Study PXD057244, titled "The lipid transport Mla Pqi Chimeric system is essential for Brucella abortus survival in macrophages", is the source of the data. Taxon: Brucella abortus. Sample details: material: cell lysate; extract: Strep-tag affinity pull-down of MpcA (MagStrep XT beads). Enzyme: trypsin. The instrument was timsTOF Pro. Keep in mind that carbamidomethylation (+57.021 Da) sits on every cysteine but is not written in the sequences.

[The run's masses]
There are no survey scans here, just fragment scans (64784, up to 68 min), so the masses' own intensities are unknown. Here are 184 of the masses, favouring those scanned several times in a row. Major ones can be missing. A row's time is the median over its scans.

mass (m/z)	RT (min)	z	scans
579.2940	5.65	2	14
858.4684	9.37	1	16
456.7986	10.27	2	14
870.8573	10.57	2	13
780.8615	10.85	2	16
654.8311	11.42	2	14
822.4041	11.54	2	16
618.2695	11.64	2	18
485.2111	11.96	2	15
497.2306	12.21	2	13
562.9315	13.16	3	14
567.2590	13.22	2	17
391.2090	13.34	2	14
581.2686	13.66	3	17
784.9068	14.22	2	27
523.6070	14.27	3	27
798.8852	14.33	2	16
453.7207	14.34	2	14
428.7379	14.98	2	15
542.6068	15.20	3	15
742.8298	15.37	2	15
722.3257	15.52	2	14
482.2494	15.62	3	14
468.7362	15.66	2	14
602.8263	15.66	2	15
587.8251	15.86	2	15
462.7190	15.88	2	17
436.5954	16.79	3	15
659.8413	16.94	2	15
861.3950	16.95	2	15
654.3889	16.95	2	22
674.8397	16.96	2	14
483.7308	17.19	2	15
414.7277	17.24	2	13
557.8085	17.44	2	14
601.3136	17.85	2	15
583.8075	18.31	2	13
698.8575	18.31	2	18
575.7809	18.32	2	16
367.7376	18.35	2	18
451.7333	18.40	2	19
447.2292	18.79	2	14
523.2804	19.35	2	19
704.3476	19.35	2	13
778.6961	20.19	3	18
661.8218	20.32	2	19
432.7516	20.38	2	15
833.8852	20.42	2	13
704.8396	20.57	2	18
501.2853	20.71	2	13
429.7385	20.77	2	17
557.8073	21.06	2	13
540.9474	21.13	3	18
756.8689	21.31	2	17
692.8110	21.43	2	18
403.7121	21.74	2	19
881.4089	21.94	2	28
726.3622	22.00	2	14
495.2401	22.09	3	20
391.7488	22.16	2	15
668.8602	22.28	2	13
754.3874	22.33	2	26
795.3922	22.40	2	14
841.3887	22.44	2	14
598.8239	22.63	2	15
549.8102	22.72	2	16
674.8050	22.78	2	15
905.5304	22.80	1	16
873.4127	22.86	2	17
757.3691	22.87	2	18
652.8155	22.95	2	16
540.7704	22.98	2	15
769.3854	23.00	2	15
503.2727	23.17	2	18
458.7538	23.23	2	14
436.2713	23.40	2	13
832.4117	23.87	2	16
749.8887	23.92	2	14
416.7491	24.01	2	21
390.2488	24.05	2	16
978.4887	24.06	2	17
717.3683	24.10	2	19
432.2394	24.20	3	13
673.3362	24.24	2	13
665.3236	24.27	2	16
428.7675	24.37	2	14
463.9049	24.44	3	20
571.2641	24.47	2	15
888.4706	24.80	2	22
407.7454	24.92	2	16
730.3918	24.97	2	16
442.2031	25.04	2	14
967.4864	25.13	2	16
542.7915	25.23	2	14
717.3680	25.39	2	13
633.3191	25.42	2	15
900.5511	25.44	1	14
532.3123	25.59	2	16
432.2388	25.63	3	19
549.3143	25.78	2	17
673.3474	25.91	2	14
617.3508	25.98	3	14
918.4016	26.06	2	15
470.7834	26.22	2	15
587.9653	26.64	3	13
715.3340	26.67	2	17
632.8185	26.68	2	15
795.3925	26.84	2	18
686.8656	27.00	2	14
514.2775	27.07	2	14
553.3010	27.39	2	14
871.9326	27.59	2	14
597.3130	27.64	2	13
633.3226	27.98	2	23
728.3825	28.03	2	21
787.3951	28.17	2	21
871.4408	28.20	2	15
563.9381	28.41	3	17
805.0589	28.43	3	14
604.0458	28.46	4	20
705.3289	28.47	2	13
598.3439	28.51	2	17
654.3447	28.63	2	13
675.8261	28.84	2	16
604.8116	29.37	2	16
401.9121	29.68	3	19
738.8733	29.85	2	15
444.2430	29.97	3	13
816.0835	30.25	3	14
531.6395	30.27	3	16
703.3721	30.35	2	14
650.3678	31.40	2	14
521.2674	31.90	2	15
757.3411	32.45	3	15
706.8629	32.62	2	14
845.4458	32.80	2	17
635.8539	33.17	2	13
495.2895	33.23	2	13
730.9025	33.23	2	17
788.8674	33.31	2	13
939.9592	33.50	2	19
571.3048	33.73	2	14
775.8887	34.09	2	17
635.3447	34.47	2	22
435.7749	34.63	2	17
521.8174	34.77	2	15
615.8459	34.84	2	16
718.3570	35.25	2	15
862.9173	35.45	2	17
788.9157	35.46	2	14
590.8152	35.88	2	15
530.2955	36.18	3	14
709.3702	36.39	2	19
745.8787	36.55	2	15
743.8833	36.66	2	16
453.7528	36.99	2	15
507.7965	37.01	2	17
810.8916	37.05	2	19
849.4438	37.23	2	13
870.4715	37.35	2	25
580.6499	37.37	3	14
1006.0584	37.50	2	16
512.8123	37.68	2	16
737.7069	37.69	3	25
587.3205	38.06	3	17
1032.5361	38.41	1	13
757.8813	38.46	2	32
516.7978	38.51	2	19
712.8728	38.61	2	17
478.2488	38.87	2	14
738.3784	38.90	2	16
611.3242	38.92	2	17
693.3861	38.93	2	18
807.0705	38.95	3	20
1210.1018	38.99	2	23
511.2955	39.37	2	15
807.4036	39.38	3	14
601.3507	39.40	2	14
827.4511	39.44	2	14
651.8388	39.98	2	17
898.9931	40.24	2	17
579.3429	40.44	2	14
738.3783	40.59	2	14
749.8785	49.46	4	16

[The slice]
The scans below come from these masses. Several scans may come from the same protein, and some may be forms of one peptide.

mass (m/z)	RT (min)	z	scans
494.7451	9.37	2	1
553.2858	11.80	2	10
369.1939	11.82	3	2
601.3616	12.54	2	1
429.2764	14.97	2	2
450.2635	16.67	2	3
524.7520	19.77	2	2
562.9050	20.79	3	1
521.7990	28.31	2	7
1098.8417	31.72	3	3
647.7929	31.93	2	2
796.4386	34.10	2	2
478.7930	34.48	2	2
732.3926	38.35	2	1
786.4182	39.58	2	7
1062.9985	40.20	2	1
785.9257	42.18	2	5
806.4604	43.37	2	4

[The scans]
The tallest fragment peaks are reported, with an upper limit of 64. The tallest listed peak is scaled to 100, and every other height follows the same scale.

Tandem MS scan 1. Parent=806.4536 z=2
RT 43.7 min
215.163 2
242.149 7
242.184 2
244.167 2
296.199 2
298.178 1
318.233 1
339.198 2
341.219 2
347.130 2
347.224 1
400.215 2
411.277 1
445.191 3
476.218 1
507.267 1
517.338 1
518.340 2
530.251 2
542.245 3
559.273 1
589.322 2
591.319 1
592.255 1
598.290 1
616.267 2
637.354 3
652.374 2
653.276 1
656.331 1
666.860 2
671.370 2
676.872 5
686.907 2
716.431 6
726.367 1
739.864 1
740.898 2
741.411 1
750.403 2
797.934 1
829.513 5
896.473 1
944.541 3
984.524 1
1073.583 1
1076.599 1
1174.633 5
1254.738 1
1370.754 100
Plausible peptides:
#1 LQPVTEDIAQSLGLK, near certain
Ion assignments: y5 at 517.338; y7 at 716.431; y8 at 829.513; y9 at 944.541; y10 at 1073.583; y11 at 1174.633; y12++ at 637.354; y13 at 1370.754; b2 at 242.149; b8 at 896.473; y2-H2O at 242.184; y13-H2O++ at 676.872; y14-H2O++ at 740.898; parent-NH3++ at 797.934; int. PVT at 298.178; int. VTED at 445.191; int. PVTED at 542.245

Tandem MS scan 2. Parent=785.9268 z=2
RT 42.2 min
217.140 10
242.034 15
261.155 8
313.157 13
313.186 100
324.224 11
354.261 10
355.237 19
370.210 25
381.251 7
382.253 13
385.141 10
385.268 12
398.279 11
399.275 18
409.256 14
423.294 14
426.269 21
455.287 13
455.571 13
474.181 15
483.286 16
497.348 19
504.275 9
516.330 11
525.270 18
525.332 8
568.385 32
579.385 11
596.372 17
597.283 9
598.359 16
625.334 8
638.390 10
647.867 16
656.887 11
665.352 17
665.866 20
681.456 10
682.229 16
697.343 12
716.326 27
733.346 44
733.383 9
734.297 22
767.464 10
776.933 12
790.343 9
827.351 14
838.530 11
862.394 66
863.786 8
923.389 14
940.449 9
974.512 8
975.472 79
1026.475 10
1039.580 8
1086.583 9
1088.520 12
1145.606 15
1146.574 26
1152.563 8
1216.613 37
Plausible peptides:
#1 GALIAGLIENSGVDNK, near certain
Ion assignments: y2 at 261.155; y7 at 733.346; y8 at 862.394; y9 at 975.472; y12 at 1216.613; y13++ at 665.352; b4 at 355.237; b5 at 426.269; b6 at 483.286; b7 at 596.372; b11 at 1039.580; y7-NH3 at 716.326

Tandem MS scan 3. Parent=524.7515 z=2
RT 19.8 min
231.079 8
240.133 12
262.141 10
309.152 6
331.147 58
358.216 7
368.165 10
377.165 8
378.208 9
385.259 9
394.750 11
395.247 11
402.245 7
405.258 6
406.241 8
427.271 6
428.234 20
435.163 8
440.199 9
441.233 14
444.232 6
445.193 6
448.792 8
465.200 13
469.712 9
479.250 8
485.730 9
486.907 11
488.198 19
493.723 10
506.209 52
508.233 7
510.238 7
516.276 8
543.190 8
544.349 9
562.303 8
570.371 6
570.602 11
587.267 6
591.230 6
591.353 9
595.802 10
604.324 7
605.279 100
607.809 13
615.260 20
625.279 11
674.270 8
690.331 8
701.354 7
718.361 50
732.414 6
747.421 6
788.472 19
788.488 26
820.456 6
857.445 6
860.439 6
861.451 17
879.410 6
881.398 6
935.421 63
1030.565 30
Plausible peptides:
#1 LGCLVEDDK, near certain
Ion assignments: y2 at 262.141; y3 at 377.165; y4 at 506.209; y5 at 605.279; y6 at 718.361; y8 at 935.421; b3 at 331.147; b4 at 444.232; y4-H2O at 488.198; y5-H2O at 587.267

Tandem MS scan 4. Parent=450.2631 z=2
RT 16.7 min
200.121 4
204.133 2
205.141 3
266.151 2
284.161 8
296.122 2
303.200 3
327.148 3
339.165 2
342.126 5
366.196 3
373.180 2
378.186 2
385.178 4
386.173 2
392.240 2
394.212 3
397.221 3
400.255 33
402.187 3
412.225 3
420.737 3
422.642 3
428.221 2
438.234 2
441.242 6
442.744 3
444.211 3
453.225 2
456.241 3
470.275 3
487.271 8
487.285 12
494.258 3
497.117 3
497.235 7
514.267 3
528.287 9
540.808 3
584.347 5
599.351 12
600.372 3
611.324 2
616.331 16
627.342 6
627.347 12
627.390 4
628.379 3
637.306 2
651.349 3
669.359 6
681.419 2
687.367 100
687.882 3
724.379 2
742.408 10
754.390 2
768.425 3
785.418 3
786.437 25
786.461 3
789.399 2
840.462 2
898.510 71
Plausible peptides:
#1 LVAESPVGK, near certain
Ion assignments: y2 at 204.133; y3 at 303.200; y4 at 400.255; y5 at 487.285; y6 at 616.331; y7 at 687.367; y8 at 786.437; y7-H2O at 669.359; y8-H2O at 768.425; int. SPV-H2O at 266.151; int. SPV at 284.161

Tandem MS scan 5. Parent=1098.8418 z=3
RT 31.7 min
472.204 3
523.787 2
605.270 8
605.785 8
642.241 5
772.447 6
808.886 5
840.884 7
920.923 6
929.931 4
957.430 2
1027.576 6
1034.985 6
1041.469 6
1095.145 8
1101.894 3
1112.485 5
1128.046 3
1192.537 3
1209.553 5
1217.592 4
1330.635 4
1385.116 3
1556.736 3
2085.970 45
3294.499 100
Plausible peptides:
#1 LGCLVEDDKSTEPAVEDQVPAPDDGEQPGAR, toss-up
Ion assignments: y10 at 1041.469; y11 at 1112.485; y12 at 1209.553; y12++ at 605.270; y16++ at 840.884; b17++ at 929.931; b19 at 2085.970; y12-NH3 at 1192.537; b17-H2O++ at 920.923; b19-NH3++ at 1034.985; parent at 3294.499; int. VEDQ at 472.204; int. PDDGEQ at 642.241

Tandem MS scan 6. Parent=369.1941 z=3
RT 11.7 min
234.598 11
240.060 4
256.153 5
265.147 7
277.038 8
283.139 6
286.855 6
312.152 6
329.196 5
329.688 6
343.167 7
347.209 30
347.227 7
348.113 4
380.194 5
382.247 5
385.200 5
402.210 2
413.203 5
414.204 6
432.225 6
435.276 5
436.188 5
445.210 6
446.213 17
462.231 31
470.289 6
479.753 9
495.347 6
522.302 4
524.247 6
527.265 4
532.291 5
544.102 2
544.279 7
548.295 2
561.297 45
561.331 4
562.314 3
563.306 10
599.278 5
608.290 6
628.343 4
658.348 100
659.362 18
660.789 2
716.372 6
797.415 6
Plausible peptides:
#1 FDGKPVDTAR, near certain
Ion assignments: y3 at 347.209; y4 at 462.231; y5 at 561.297; y6 at 658.348; y9++ at 479.753; b7++ at 380.194; y3-H2O at 329.196; y4-NH3 at 445.210; y5-NH3 at 544.279; b5-H2O at 527.265; int. GKPV at 382.247; int. PVDT at 413.203

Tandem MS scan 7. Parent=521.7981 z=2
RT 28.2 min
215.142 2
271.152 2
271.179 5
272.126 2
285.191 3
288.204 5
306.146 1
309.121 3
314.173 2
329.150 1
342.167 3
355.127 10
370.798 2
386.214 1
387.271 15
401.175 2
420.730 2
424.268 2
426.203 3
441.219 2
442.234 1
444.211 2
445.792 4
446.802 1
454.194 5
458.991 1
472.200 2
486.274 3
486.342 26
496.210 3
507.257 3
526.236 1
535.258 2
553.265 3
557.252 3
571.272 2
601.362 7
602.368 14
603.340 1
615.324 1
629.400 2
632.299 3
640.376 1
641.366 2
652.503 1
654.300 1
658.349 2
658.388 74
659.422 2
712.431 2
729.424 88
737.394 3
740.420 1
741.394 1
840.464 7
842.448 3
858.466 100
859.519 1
Plausible peptides:
#1 AIEAGDVVIR, near certain
Ion assignments: y2 at 288.204; y3 at 387.271; y4 at 486.342; y5 at 601.362; y6 at 658.388; y7 at 729.424; y8 at 858.466; y9++ at 486.274; b3 at 314.173; b5 at 442.234; b6 at 557.252; y2-NH3 at 271.179; y6-H2O at 640.376; y6-NH3 at 641.366; y8-H2O at 840.464; y8-H2O++ at 420.730; b8-H2O at 737.394; int. GDV at 272.126

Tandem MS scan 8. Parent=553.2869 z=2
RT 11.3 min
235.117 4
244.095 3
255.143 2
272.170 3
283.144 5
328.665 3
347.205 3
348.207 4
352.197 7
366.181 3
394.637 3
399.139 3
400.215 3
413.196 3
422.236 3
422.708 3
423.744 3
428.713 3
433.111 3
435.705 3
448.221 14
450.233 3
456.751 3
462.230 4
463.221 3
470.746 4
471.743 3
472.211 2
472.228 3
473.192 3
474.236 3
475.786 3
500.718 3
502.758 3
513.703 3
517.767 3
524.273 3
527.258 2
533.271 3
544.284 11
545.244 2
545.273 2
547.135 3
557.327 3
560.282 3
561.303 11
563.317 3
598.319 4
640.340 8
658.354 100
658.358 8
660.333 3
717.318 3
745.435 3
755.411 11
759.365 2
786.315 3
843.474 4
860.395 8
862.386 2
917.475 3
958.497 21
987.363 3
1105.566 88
Same neutral mass as scan 6, in a different charge state and at about the same time. The peaks in common include scan 6's y3, y4, y5 and y6.
Plausible peptides:
#1 FDGKPVDTAR, near certain
Ion assignments: y3 at 347.205; y4 at 462.230; y5 at 561.303; y6 at 658.354; y8 at 843.474; y8++ at 422.236; y9 at 958.497; b4 at 448.221; b5 at 545.273; b7 at 759.365; y6-H2O at 640.340; y9-H2O++ at 470.746; b5-H2O at 527.258; parent-H2O++ at 544.284; parent at 1105.566

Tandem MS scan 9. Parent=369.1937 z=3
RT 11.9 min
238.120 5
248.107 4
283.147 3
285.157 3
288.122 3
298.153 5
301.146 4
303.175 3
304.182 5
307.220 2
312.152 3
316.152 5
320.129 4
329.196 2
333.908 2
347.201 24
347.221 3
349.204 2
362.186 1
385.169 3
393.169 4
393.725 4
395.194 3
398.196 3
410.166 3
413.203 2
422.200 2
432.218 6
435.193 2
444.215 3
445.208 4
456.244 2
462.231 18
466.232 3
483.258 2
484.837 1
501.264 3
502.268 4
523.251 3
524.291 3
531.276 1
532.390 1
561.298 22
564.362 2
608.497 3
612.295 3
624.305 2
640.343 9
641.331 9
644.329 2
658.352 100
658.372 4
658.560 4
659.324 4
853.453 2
Same neutral mass as scan 8, in a different charge state. The peaks in common include that scan's y3, y4, y5 and y6.
Plausible peptides:
#1 FDGKPVDTAR, near certain
Ion assignments: y3 at 347.201; y4 at 462.231; y5 at 561.298; y6 at 658.352; y7++ at 393.725; b3 at 320.129; b6 at 644.329; b9++ at 466.232; y3-H2O at 329.196; y4-H2O at 444.215; y4-NH3 at 445.208; y6-H2O at 640.343; y6-NH3 at 641.331; b8-NH3++ at 422.200; int. VDT at 316.152; int. PVDT at 413.203

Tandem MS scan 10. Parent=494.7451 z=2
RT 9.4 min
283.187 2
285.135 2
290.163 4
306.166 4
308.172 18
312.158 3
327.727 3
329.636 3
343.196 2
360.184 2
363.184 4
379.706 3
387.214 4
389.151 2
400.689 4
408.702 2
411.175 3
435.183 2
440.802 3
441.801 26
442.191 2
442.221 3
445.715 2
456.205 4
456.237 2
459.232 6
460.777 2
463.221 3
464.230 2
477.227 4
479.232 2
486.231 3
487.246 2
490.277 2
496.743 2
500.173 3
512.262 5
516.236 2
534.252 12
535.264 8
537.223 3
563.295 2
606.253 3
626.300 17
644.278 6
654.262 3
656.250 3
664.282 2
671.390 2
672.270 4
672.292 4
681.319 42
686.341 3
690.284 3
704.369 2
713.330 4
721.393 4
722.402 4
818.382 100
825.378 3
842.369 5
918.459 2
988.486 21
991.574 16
Plausible peptides:
#1 AVHFGNSEK, near certain
Ion assignments: y3 at 363.184; y4 at 477.227; y5 at 534.252; y6 at 681.319; y7 at 818.382; y8++ at 459.232; b3 at 308.172; b5 at 512.262; b6 at 626.300; b7 at 713.330; b8 at 842.369; y5-H2O at 516.236; y6-NH3 at 664.282; y7-H2O++ at 400.689; b3-H2O at 290.163; parent-NH3++ at 486.231; parent at 988.486; int. HF at 285.135

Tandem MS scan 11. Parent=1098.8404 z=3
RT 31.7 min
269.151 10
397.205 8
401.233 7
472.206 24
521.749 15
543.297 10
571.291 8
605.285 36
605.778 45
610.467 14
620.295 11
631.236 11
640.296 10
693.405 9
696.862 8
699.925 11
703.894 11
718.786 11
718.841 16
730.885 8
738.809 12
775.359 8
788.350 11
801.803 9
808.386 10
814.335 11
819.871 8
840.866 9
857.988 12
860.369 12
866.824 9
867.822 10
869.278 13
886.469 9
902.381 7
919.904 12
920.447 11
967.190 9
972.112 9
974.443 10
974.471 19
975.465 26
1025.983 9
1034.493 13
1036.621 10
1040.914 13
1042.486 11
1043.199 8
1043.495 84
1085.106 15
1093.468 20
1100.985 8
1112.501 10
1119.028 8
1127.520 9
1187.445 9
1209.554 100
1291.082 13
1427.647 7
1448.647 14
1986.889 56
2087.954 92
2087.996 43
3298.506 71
Plausible peptides:
#1 LGCLVEDDKSTEPAVEDQVPAPDDGEQPGAR, very likely
Ion assignments: y11 at 1112.501; y12 at 1209.554; y12++ at 605.285; y14++ at 718.841; y16++ at 840.866; y19++ at 974.443; b5 at 543.297; b8 at 902.381; b18 at 1986.889; b19++ at 1043.495; b21++ at 1127.520; b24++ at 1291.082; y6-NH3 at 640.296; b13-NH3 at 1427.647; b19-H2O++ at 1034.493; b21-NH3++ at 1119.028; int. EPAV at 397.205; int. VEDQ at 472.206

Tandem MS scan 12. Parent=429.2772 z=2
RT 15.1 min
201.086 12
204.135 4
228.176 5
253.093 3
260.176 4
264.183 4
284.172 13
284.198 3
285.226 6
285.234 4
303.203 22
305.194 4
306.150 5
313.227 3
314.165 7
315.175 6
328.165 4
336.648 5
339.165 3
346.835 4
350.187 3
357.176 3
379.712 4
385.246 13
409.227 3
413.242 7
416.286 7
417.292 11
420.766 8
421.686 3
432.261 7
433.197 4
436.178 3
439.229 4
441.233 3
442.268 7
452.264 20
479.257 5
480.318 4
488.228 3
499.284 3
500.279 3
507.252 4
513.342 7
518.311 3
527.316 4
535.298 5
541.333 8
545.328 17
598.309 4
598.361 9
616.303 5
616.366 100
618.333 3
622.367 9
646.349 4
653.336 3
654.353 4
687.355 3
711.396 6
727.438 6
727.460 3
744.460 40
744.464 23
Plausible peptides:
#1 LKAELVGK, near certain
Ion assignments: y2 at 204.135; y3 at 303.203; y4 at 416.286; y5 at 545.328; y6 at 616.366; y7 at 744.460; b3 at 313.227; b4 at 442.268; y5-H2O at 527.316; y6-H2O at 598.361; y7-NH3 at 727.438; a3 at 285.226; parent-NH3++ at 420.766; int. AE at 201.086; int. AELV at 413.242

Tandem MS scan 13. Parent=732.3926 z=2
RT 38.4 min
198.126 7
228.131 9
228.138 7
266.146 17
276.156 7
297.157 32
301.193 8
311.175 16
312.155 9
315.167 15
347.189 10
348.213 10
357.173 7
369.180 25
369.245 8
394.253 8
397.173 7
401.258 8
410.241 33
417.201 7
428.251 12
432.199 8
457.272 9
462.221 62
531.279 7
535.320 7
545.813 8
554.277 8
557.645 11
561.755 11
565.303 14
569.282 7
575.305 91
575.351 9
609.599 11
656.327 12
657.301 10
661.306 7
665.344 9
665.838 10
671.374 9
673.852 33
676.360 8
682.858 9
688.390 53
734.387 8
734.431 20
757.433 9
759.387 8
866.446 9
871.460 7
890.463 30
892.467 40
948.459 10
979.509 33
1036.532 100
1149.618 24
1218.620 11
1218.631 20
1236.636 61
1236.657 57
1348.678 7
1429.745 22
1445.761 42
Plausible peptides:
#1 VQSLGSGFIIDAEK, near certain
Ion assignments: y2 at 276.156; y4 at 462.221; y5 at 575.305; y6 at 688.390; y9 at 979.509; y10 at 1036.532; y11 at 1149.618; y12 at 1236.657; y13++ at 682.858; b2 at 228.138; b3 at 315.167; b4 at 428.251; y12-H2O at 1218.631; y13-H2O++ at 673.852; b3-H2O at 297.157; b4-H2O at 410.241

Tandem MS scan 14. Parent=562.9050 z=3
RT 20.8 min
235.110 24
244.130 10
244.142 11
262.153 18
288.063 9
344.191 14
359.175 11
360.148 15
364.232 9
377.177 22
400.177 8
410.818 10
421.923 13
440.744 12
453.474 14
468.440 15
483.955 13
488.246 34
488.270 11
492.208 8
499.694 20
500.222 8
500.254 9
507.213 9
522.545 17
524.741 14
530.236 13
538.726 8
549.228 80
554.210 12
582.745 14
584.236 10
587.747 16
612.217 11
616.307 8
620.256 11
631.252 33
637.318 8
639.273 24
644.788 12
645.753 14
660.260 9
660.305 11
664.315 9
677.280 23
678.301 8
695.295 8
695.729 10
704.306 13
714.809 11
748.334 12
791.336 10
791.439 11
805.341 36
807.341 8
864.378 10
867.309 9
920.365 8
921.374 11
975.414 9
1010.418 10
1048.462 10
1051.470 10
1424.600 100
Plausible peptides:
#1 DFFNDKDGAQGDDSR, near certain
Ion assignments: y2 at 262.153; y3 at 377.177; y4 at 492.208; y5 at 549.228; y6 at 677.280; y7 at 748.334; y8 at 805.341; y9 at 920.365; y10 at 1048.462; y10++ at 524.741; y12++ at 639.273; y13 at 1424.600; b9 at 1010.418; y2-H2O at 244.142; y3-NH3 at 360.148; y6-NH3 at 660.260; y13-NH3++ at 704.306; b8-H2O at 921.374; a2 at 235.110; int. DK at 244.130

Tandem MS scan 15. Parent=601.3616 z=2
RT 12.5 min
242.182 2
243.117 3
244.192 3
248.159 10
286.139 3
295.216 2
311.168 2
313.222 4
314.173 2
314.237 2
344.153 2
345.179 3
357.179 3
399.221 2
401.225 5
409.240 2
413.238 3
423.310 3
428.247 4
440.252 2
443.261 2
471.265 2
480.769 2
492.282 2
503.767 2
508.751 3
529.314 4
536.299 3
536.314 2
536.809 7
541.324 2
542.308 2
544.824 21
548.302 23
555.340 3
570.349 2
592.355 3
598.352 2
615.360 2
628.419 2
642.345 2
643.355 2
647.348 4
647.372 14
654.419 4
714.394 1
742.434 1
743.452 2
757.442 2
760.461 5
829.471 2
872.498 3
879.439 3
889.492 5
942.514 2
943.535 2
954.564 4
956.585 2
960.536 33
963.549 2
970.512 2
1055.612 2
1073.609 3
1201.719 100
Relative to scan 12, the neutral mass is about 344.17 Da heavier. The peaks in common include that scan's b3. Moved by the same mass: that scan's y2 to 548.302 (y5 here), y3 to 647.372 (y6 here), y4 to 760.461 (y7 here), y5 to 889.492 (y8 here), y6 to 960.536 (y9 here).
Plausible peptides:
#1 LKAELVGKDTK, near certain
Ion assignments: y2 at 248.159; y5 at 548.302; y6 at 647.372; y7 at 760.461; y8 at 889.492; y9 at 960.536; y9++ at 480.769; y10++ at 544.824; b2 at 242.182; b3 at 313.222; b5 at 555.340; b6 at 654.419; b9 at 954.564; b10 at 1055.612; y3-H2O at 345.179; y7-H2O at 742.434; y9-H2O at 942.514; y10-NH3++ at 536.299; b3-H2O at 295.216; parent-H2O++ at 592.355; parent at 1201.719; int. AEL at 314.173; int. ELVG at 399.221; int. AELV at 413.238

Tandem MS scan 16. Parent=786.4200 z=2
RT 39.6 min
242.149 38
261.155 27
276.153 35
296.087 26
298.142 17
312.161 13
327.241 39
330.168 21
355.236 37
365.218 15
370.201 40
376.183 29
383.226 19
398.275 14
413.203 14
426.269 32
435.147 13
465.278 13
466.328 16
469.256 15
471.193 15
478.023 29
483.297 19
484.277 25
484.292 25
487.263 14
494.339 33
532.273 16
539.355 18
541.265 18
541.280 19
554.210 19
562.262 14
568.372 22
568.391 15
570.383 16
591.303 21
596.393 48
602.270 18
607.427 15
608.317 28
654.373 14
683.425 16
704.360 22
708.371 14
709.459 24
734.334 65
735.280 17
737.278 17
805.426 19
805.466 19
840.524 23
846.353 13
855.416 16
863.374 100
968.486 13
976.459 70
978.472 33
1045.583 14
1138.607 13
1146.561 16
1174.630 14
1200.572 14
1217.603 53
Compared with scan 2, the neutral mass is about 0.99 Da heavier. Shared peaks include scan 2's b4, b5, b6 and y2. Shifted by that mass: scan 2's y7 to 734.334, y8 to 863.374, y9 to 976.459, y12 to 1217.603.
Plausible peptides:
#1 GALIAGLIEN(deam)SGVDNK, very likely
Ion assignments: y2 at 261.155; y3 at 376.183; y5 at 532.273; y7 at 734.334; y8 at 863.374; y9 at 976.459; y11 at 1146.561; y12 at 1217.603; b3 at 242.149; b4 at 355.236; b5 at 426.269; b6 at 483.297; b8 at 709.459; y6-NH3 at 602.270; y8-NH3 at 846.353; y12-NH3 at 1200.572; b6-H2O at 465.278; a4 at 327.241; a5 at 398.275

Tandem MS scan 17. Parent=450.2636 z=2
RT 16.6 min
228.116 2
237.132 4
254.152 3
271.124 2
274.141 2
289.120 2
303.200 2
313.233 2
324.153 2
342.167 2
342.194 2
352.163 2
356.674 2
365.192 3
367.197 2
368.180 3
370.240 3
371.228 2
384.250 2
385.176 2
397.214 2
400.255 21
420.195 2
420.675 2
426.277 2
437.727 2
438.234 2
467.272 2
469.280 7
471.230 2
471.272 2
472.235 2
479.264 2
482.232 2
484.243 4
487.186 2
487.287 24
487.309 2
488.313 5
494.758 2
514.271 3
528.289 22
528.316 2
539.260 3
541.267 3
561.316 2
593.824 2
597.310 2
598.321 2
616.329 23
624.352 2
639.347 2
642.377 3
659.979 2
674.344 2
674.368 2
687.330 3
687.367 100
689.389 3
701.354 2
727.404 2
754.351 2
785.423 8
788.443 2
Same precursor as scan 4 and at about the same time. The peaks in common include that scan's y3, y4, y5, y6 and y7.
Plausible peptides:
#1 LVAESPVGK, near certain
Ion assignments: y3 at 303.200; y4 at 400.255; y5 at 487.287; y6 at 616.329; y7 at 687.367; y5-H2O at 469.280; y6-H2O at 598.321; int. PVG at 254.152

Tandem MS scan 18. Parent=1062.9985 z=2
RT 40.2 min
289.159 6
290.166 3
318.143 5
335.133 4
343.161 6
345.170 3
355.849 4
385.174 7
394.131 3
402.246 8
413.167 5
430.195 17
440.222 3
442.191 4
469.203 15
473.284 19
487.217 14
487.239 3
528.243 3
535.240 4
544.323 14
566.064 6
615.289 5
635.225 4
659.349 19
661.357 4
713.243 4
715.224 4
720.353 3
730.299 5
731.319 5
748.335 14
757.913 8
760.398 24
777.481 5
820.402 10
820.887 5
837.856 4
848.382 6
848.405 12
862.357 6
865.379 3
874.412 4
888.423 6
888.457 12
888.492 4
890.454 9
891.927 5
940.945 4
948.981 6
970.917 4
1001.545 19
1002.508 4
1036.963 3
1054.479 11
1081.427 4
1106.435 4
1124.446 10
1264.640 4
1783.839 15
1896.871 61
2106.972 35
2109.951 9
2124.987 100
Plausible peptides:
#1 DINSGPYDDFIQTDAAINR, near certain
Ion assignments: y2 at 289.159; y3 at 402.246; y4 at 473.284; y5 at 544.323; y6 at 659.349; y7 at 760.398; y8 at 888.457; y9 at 1001.545; y15++ at 848.405; y16++ at 891.927; y17 at 1896.871; b3 at 343.161; b4 at 430.195; b5 at 487.217; b8 at 862.357; b10 at 1124.446; b4-NH3 at 413.167; b5-H2O at 469.203; b7-NH3 at 730.299; b10-H2O at 1106.435; parent-NH3++ at 1054.479; parent at 2124.987

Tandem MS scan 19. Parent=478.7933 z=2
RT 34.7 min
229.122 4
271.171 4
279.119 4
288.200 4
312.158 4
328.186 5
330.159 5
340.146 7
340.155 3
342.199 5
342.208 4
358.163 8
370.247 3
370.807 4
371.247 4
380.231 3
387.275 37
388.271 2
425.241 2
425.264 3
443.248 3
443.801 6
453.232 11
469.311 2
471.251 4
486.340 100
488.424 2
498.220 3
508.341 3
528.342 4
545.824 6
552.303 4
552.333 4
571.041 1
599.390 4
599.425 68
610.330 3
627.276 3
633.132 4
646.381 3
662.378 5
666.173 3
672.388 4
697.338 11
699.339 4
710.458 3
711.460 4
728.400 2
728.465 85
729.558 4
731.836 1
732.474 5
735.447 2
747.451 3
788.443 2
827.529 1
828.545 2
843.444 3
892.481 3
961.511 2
Plausible peptides:
#1 EVEIVVIR, near certain
Ion assignments: y2 at 288.200; y3 at 387.275; y4 at 486.340; y5 at 599.425; y6 at 728.465; y7 at 827.529; b2 at 229.122; b3 at 358.163; b4 at 471.251; y3-NH3 at 370.247; y4-NH3 at 469.311; y6-H2O at 710.458; b3-H2O at 340.146; b4-H2O at 453.232; b5-H2O at 552.303; a4 at 443.248

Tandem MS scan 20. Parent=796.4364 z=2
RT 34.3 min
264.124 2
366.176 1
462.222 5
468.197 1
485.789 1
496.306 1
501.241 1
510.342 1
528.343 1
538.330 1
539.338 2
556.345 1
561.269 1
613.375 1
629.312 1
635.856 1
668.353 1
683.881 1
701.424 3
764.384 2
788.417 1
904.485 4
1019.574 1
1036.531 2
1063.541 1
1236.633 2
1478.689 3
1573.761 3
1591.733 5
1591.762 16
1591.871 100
Relative to scan 13, this peptide measures about 128.09 Da heavier. The peaks in common include that scan's y4, y10 and y12. Moved by the same mass: that scan's b4 to 556.345 (b5 here).
Plausible peptides:
#1 KVQSLGSGFIIDAEK, very likely
Ion assignments: y4 at 462.222; y10 at 1036.531; y12 at 1236.633; b5 at 556.345; b6 at 613.375; b9 at 904.485; b5-H2O at 538.330; parent at 1591.871

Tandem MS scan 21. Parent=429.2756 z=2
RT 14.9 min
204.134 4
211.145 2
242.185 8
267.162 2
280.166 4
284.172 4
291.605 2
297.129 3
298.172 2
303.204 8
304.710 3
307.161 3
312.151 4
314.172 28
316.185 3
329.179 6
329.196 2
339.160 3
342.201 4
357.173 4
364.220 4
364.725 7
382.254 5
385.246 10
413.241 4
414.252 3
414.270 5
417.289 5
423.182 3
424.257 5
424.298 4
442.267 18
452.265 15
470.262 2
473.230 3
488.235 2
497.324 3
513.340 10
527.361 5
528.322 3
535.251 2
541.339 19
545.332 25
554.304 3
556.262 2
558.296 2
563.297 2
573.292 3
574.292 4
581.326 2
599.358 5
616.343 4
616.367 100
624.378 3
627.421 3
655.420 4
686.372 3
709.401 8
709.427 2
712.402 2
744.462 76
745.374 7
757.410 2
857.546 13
Same precursor as scan 12 and at about the same time. The peaks in common include scan 12's b4, y2, y3, y5, y6 and y7.
Plausible peptides:
#1 LKAELVGK, near certain
Ion assignments: y2 at 204.134; y3 at 303.204; y5 at 545.332; y6 at 616.367; y7 at 744.462; b2 at 242.185; b4 at 442.267; y7-NH3++ at 364.220; b4-H2O at 424.257; a4 at 414.270; parent at 857.546; int. AEL at 314.172; int. ELV at 342.201; int. AELV at 413.241

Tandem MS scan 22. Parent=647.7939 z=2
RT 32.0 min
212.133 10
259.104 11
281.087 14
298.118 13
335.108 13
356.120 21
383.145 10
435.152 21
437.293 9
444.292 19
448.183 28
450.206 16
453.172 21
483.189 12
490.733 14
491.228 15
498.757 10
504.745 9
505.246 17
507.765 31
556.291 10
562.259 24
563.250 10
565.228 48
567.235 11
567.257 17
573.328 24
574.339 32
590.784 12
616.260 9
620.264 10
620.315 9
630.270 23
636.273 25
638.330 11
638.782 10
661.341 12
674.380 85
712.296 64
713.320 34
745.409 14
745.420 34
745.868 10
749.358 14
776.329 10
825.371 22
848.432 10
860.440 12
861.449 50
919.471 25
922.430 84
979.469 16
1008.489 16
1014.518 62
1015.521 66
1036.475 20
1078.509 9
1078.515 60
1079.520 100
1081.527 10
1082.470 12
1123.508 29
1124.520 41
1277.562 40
Plausible peptides:
#1 GNSGGPLFDMDGK, near certain
Ion assignments: y4 at 450.206; y5 at 565.228; y6 at 712.296; y7 at 825.371; y8 at 922.430; y9 at 979.469; y10 at 1036.475; y11 at 1123.508; y11++ at 562.259; b3 at 259.104; b4-H2O at 298.118; b5-NH3 at 356.120; b6-NH3 at 453.172; b8-NH3 at 713.320; parent-H2O++ at 638.782; y11 isotope at 1124.520

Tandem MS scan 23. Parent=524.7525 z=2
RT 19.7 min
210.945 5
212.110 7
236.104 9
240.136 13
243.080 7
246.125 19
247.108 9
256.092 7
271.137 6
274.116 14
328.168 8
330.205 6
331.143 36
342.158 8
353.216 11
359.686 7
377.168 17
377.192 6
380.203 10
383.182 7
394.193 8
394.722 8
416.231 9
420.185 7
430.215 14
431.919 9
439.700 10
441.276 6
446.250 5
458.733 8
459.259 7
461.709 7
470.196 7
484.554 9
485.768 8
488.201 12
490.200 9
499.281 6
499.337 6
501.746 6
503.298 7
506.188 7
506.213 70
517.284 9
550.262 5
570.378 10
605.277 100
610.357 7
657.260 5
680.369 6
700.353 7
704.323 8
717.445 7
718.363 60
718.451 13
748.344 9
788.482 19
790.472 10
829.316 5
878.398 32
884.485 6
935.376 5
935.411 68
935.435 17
The same precursor as scan 3 and at about the same time. Recurring here: scan 3's b3, y3, y4, y5, y6 and y8.
Plausible peptides:
#1 LGCLVEDDK, near certain
Ion assignments: y3 at 377.168; y4 at 506.213; y5 at 605.277; y6 at 718.363; y6++ at 359.686; y7 at 878.398; y7++ at 439.700; y8 at 935.411; b3 at 331.143; y4-H2O at 488.201; y6-H2O at 700.353; int. GCLV at 430.215

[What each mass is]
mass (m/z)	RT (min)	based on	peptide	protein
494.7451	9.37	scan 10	AVHFGNSEK	Probable periplasmic serine endoprotease DegP-like (Q57CB4)
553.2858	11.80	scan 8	FDGKPVDTAR	Probable periplasmic serine endoprotease DegP-like (Q57CB4)
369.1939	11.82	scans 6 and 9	FDGKPVDTAR	Probable periplasmic serine endoprotease DegP-like (Q57CB4)
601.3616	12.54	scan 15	LKAELVGKDTK	Probable periplasmic serine endoprotease DegP-like (Q57CB4)
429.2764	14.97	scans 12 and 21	LKAELVGK	Probable periplasmic serine endoprotease DegP-like (Q57CB4)
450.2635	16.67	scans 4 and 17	LVAESPVGK	Probable periplasmic serine endoprotease DegP-like (Q57CB4)
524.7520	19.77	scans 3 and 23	LGCLVEDDK	Probable periplasmic serine endoprotease DegP-like (Q57CB4)
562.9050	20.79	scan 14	DFFNDKDGAQGDDSR	Probable periplasmic serine endoprotease DegP-like (Q57CB4)
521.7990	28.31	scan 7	AIEAGDVVIR	Probable periplasmic serine endoprotease DegP-like (Q57CB4)
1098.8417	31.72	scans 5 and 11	LGCLVEDDKSTEPAVEDQVPAPDDGEQPGAR	Probable periplasmic serine endoprotease DegP-like (Q57CB4)
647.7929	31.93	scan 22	GNSGGPLFDMDGK	Probable periplasmic serine endoprotease DegP-like (Q57CB4)
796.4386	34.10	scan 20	KVQSLGSGFIIDAEK	Probable periplasmic serine endoprotease DegP-like (Q57CB4)
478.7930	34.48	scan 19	EVEIVVIR	Probable periplasmic serine endoprotease DegP-like (Q57CB4)
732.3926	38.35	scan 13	VQSLGSGFIIDAEK	Probable periplasmic serine endoprotease DegP-like (Q57CB4)
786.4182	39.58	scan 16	GALIAGLIEN(deam)SGVDNK	Probable periplasmic serine endoprotease DegP-like (Q57CB4)
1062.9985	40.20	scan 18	DINSGPYDDFIQTDAAINR	Probable periplasmic serine endoprotease DegP-like (Q57CB4)
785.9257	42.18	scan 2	GALIAGLIENSGVDNK	Probable periplasmic serine endoprotease DegP-like (Q57CB4)
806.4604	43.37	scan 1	LQPVTEDIAQSLGLK	Probable periplasmic serine endoprotease DegP-like (Q57CB4)

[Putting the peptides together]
- Scans 1, 2, 3, 4, 6, 7, 8, 9, 10, 11, 12, 13, 14, 15, 16, 17, 18, 19, 20, 21, 22 and 23: 16 peptides of Probable periplasmic serine endoprotease DegP-like (BruAb1_1389, Q57CB4). These scans cover residues 91-120, 146-156, 173-181, 212-243, 292-306, 310-345, 350-366 and 377-407 of its 524 residues. Scan 5 may belong here too.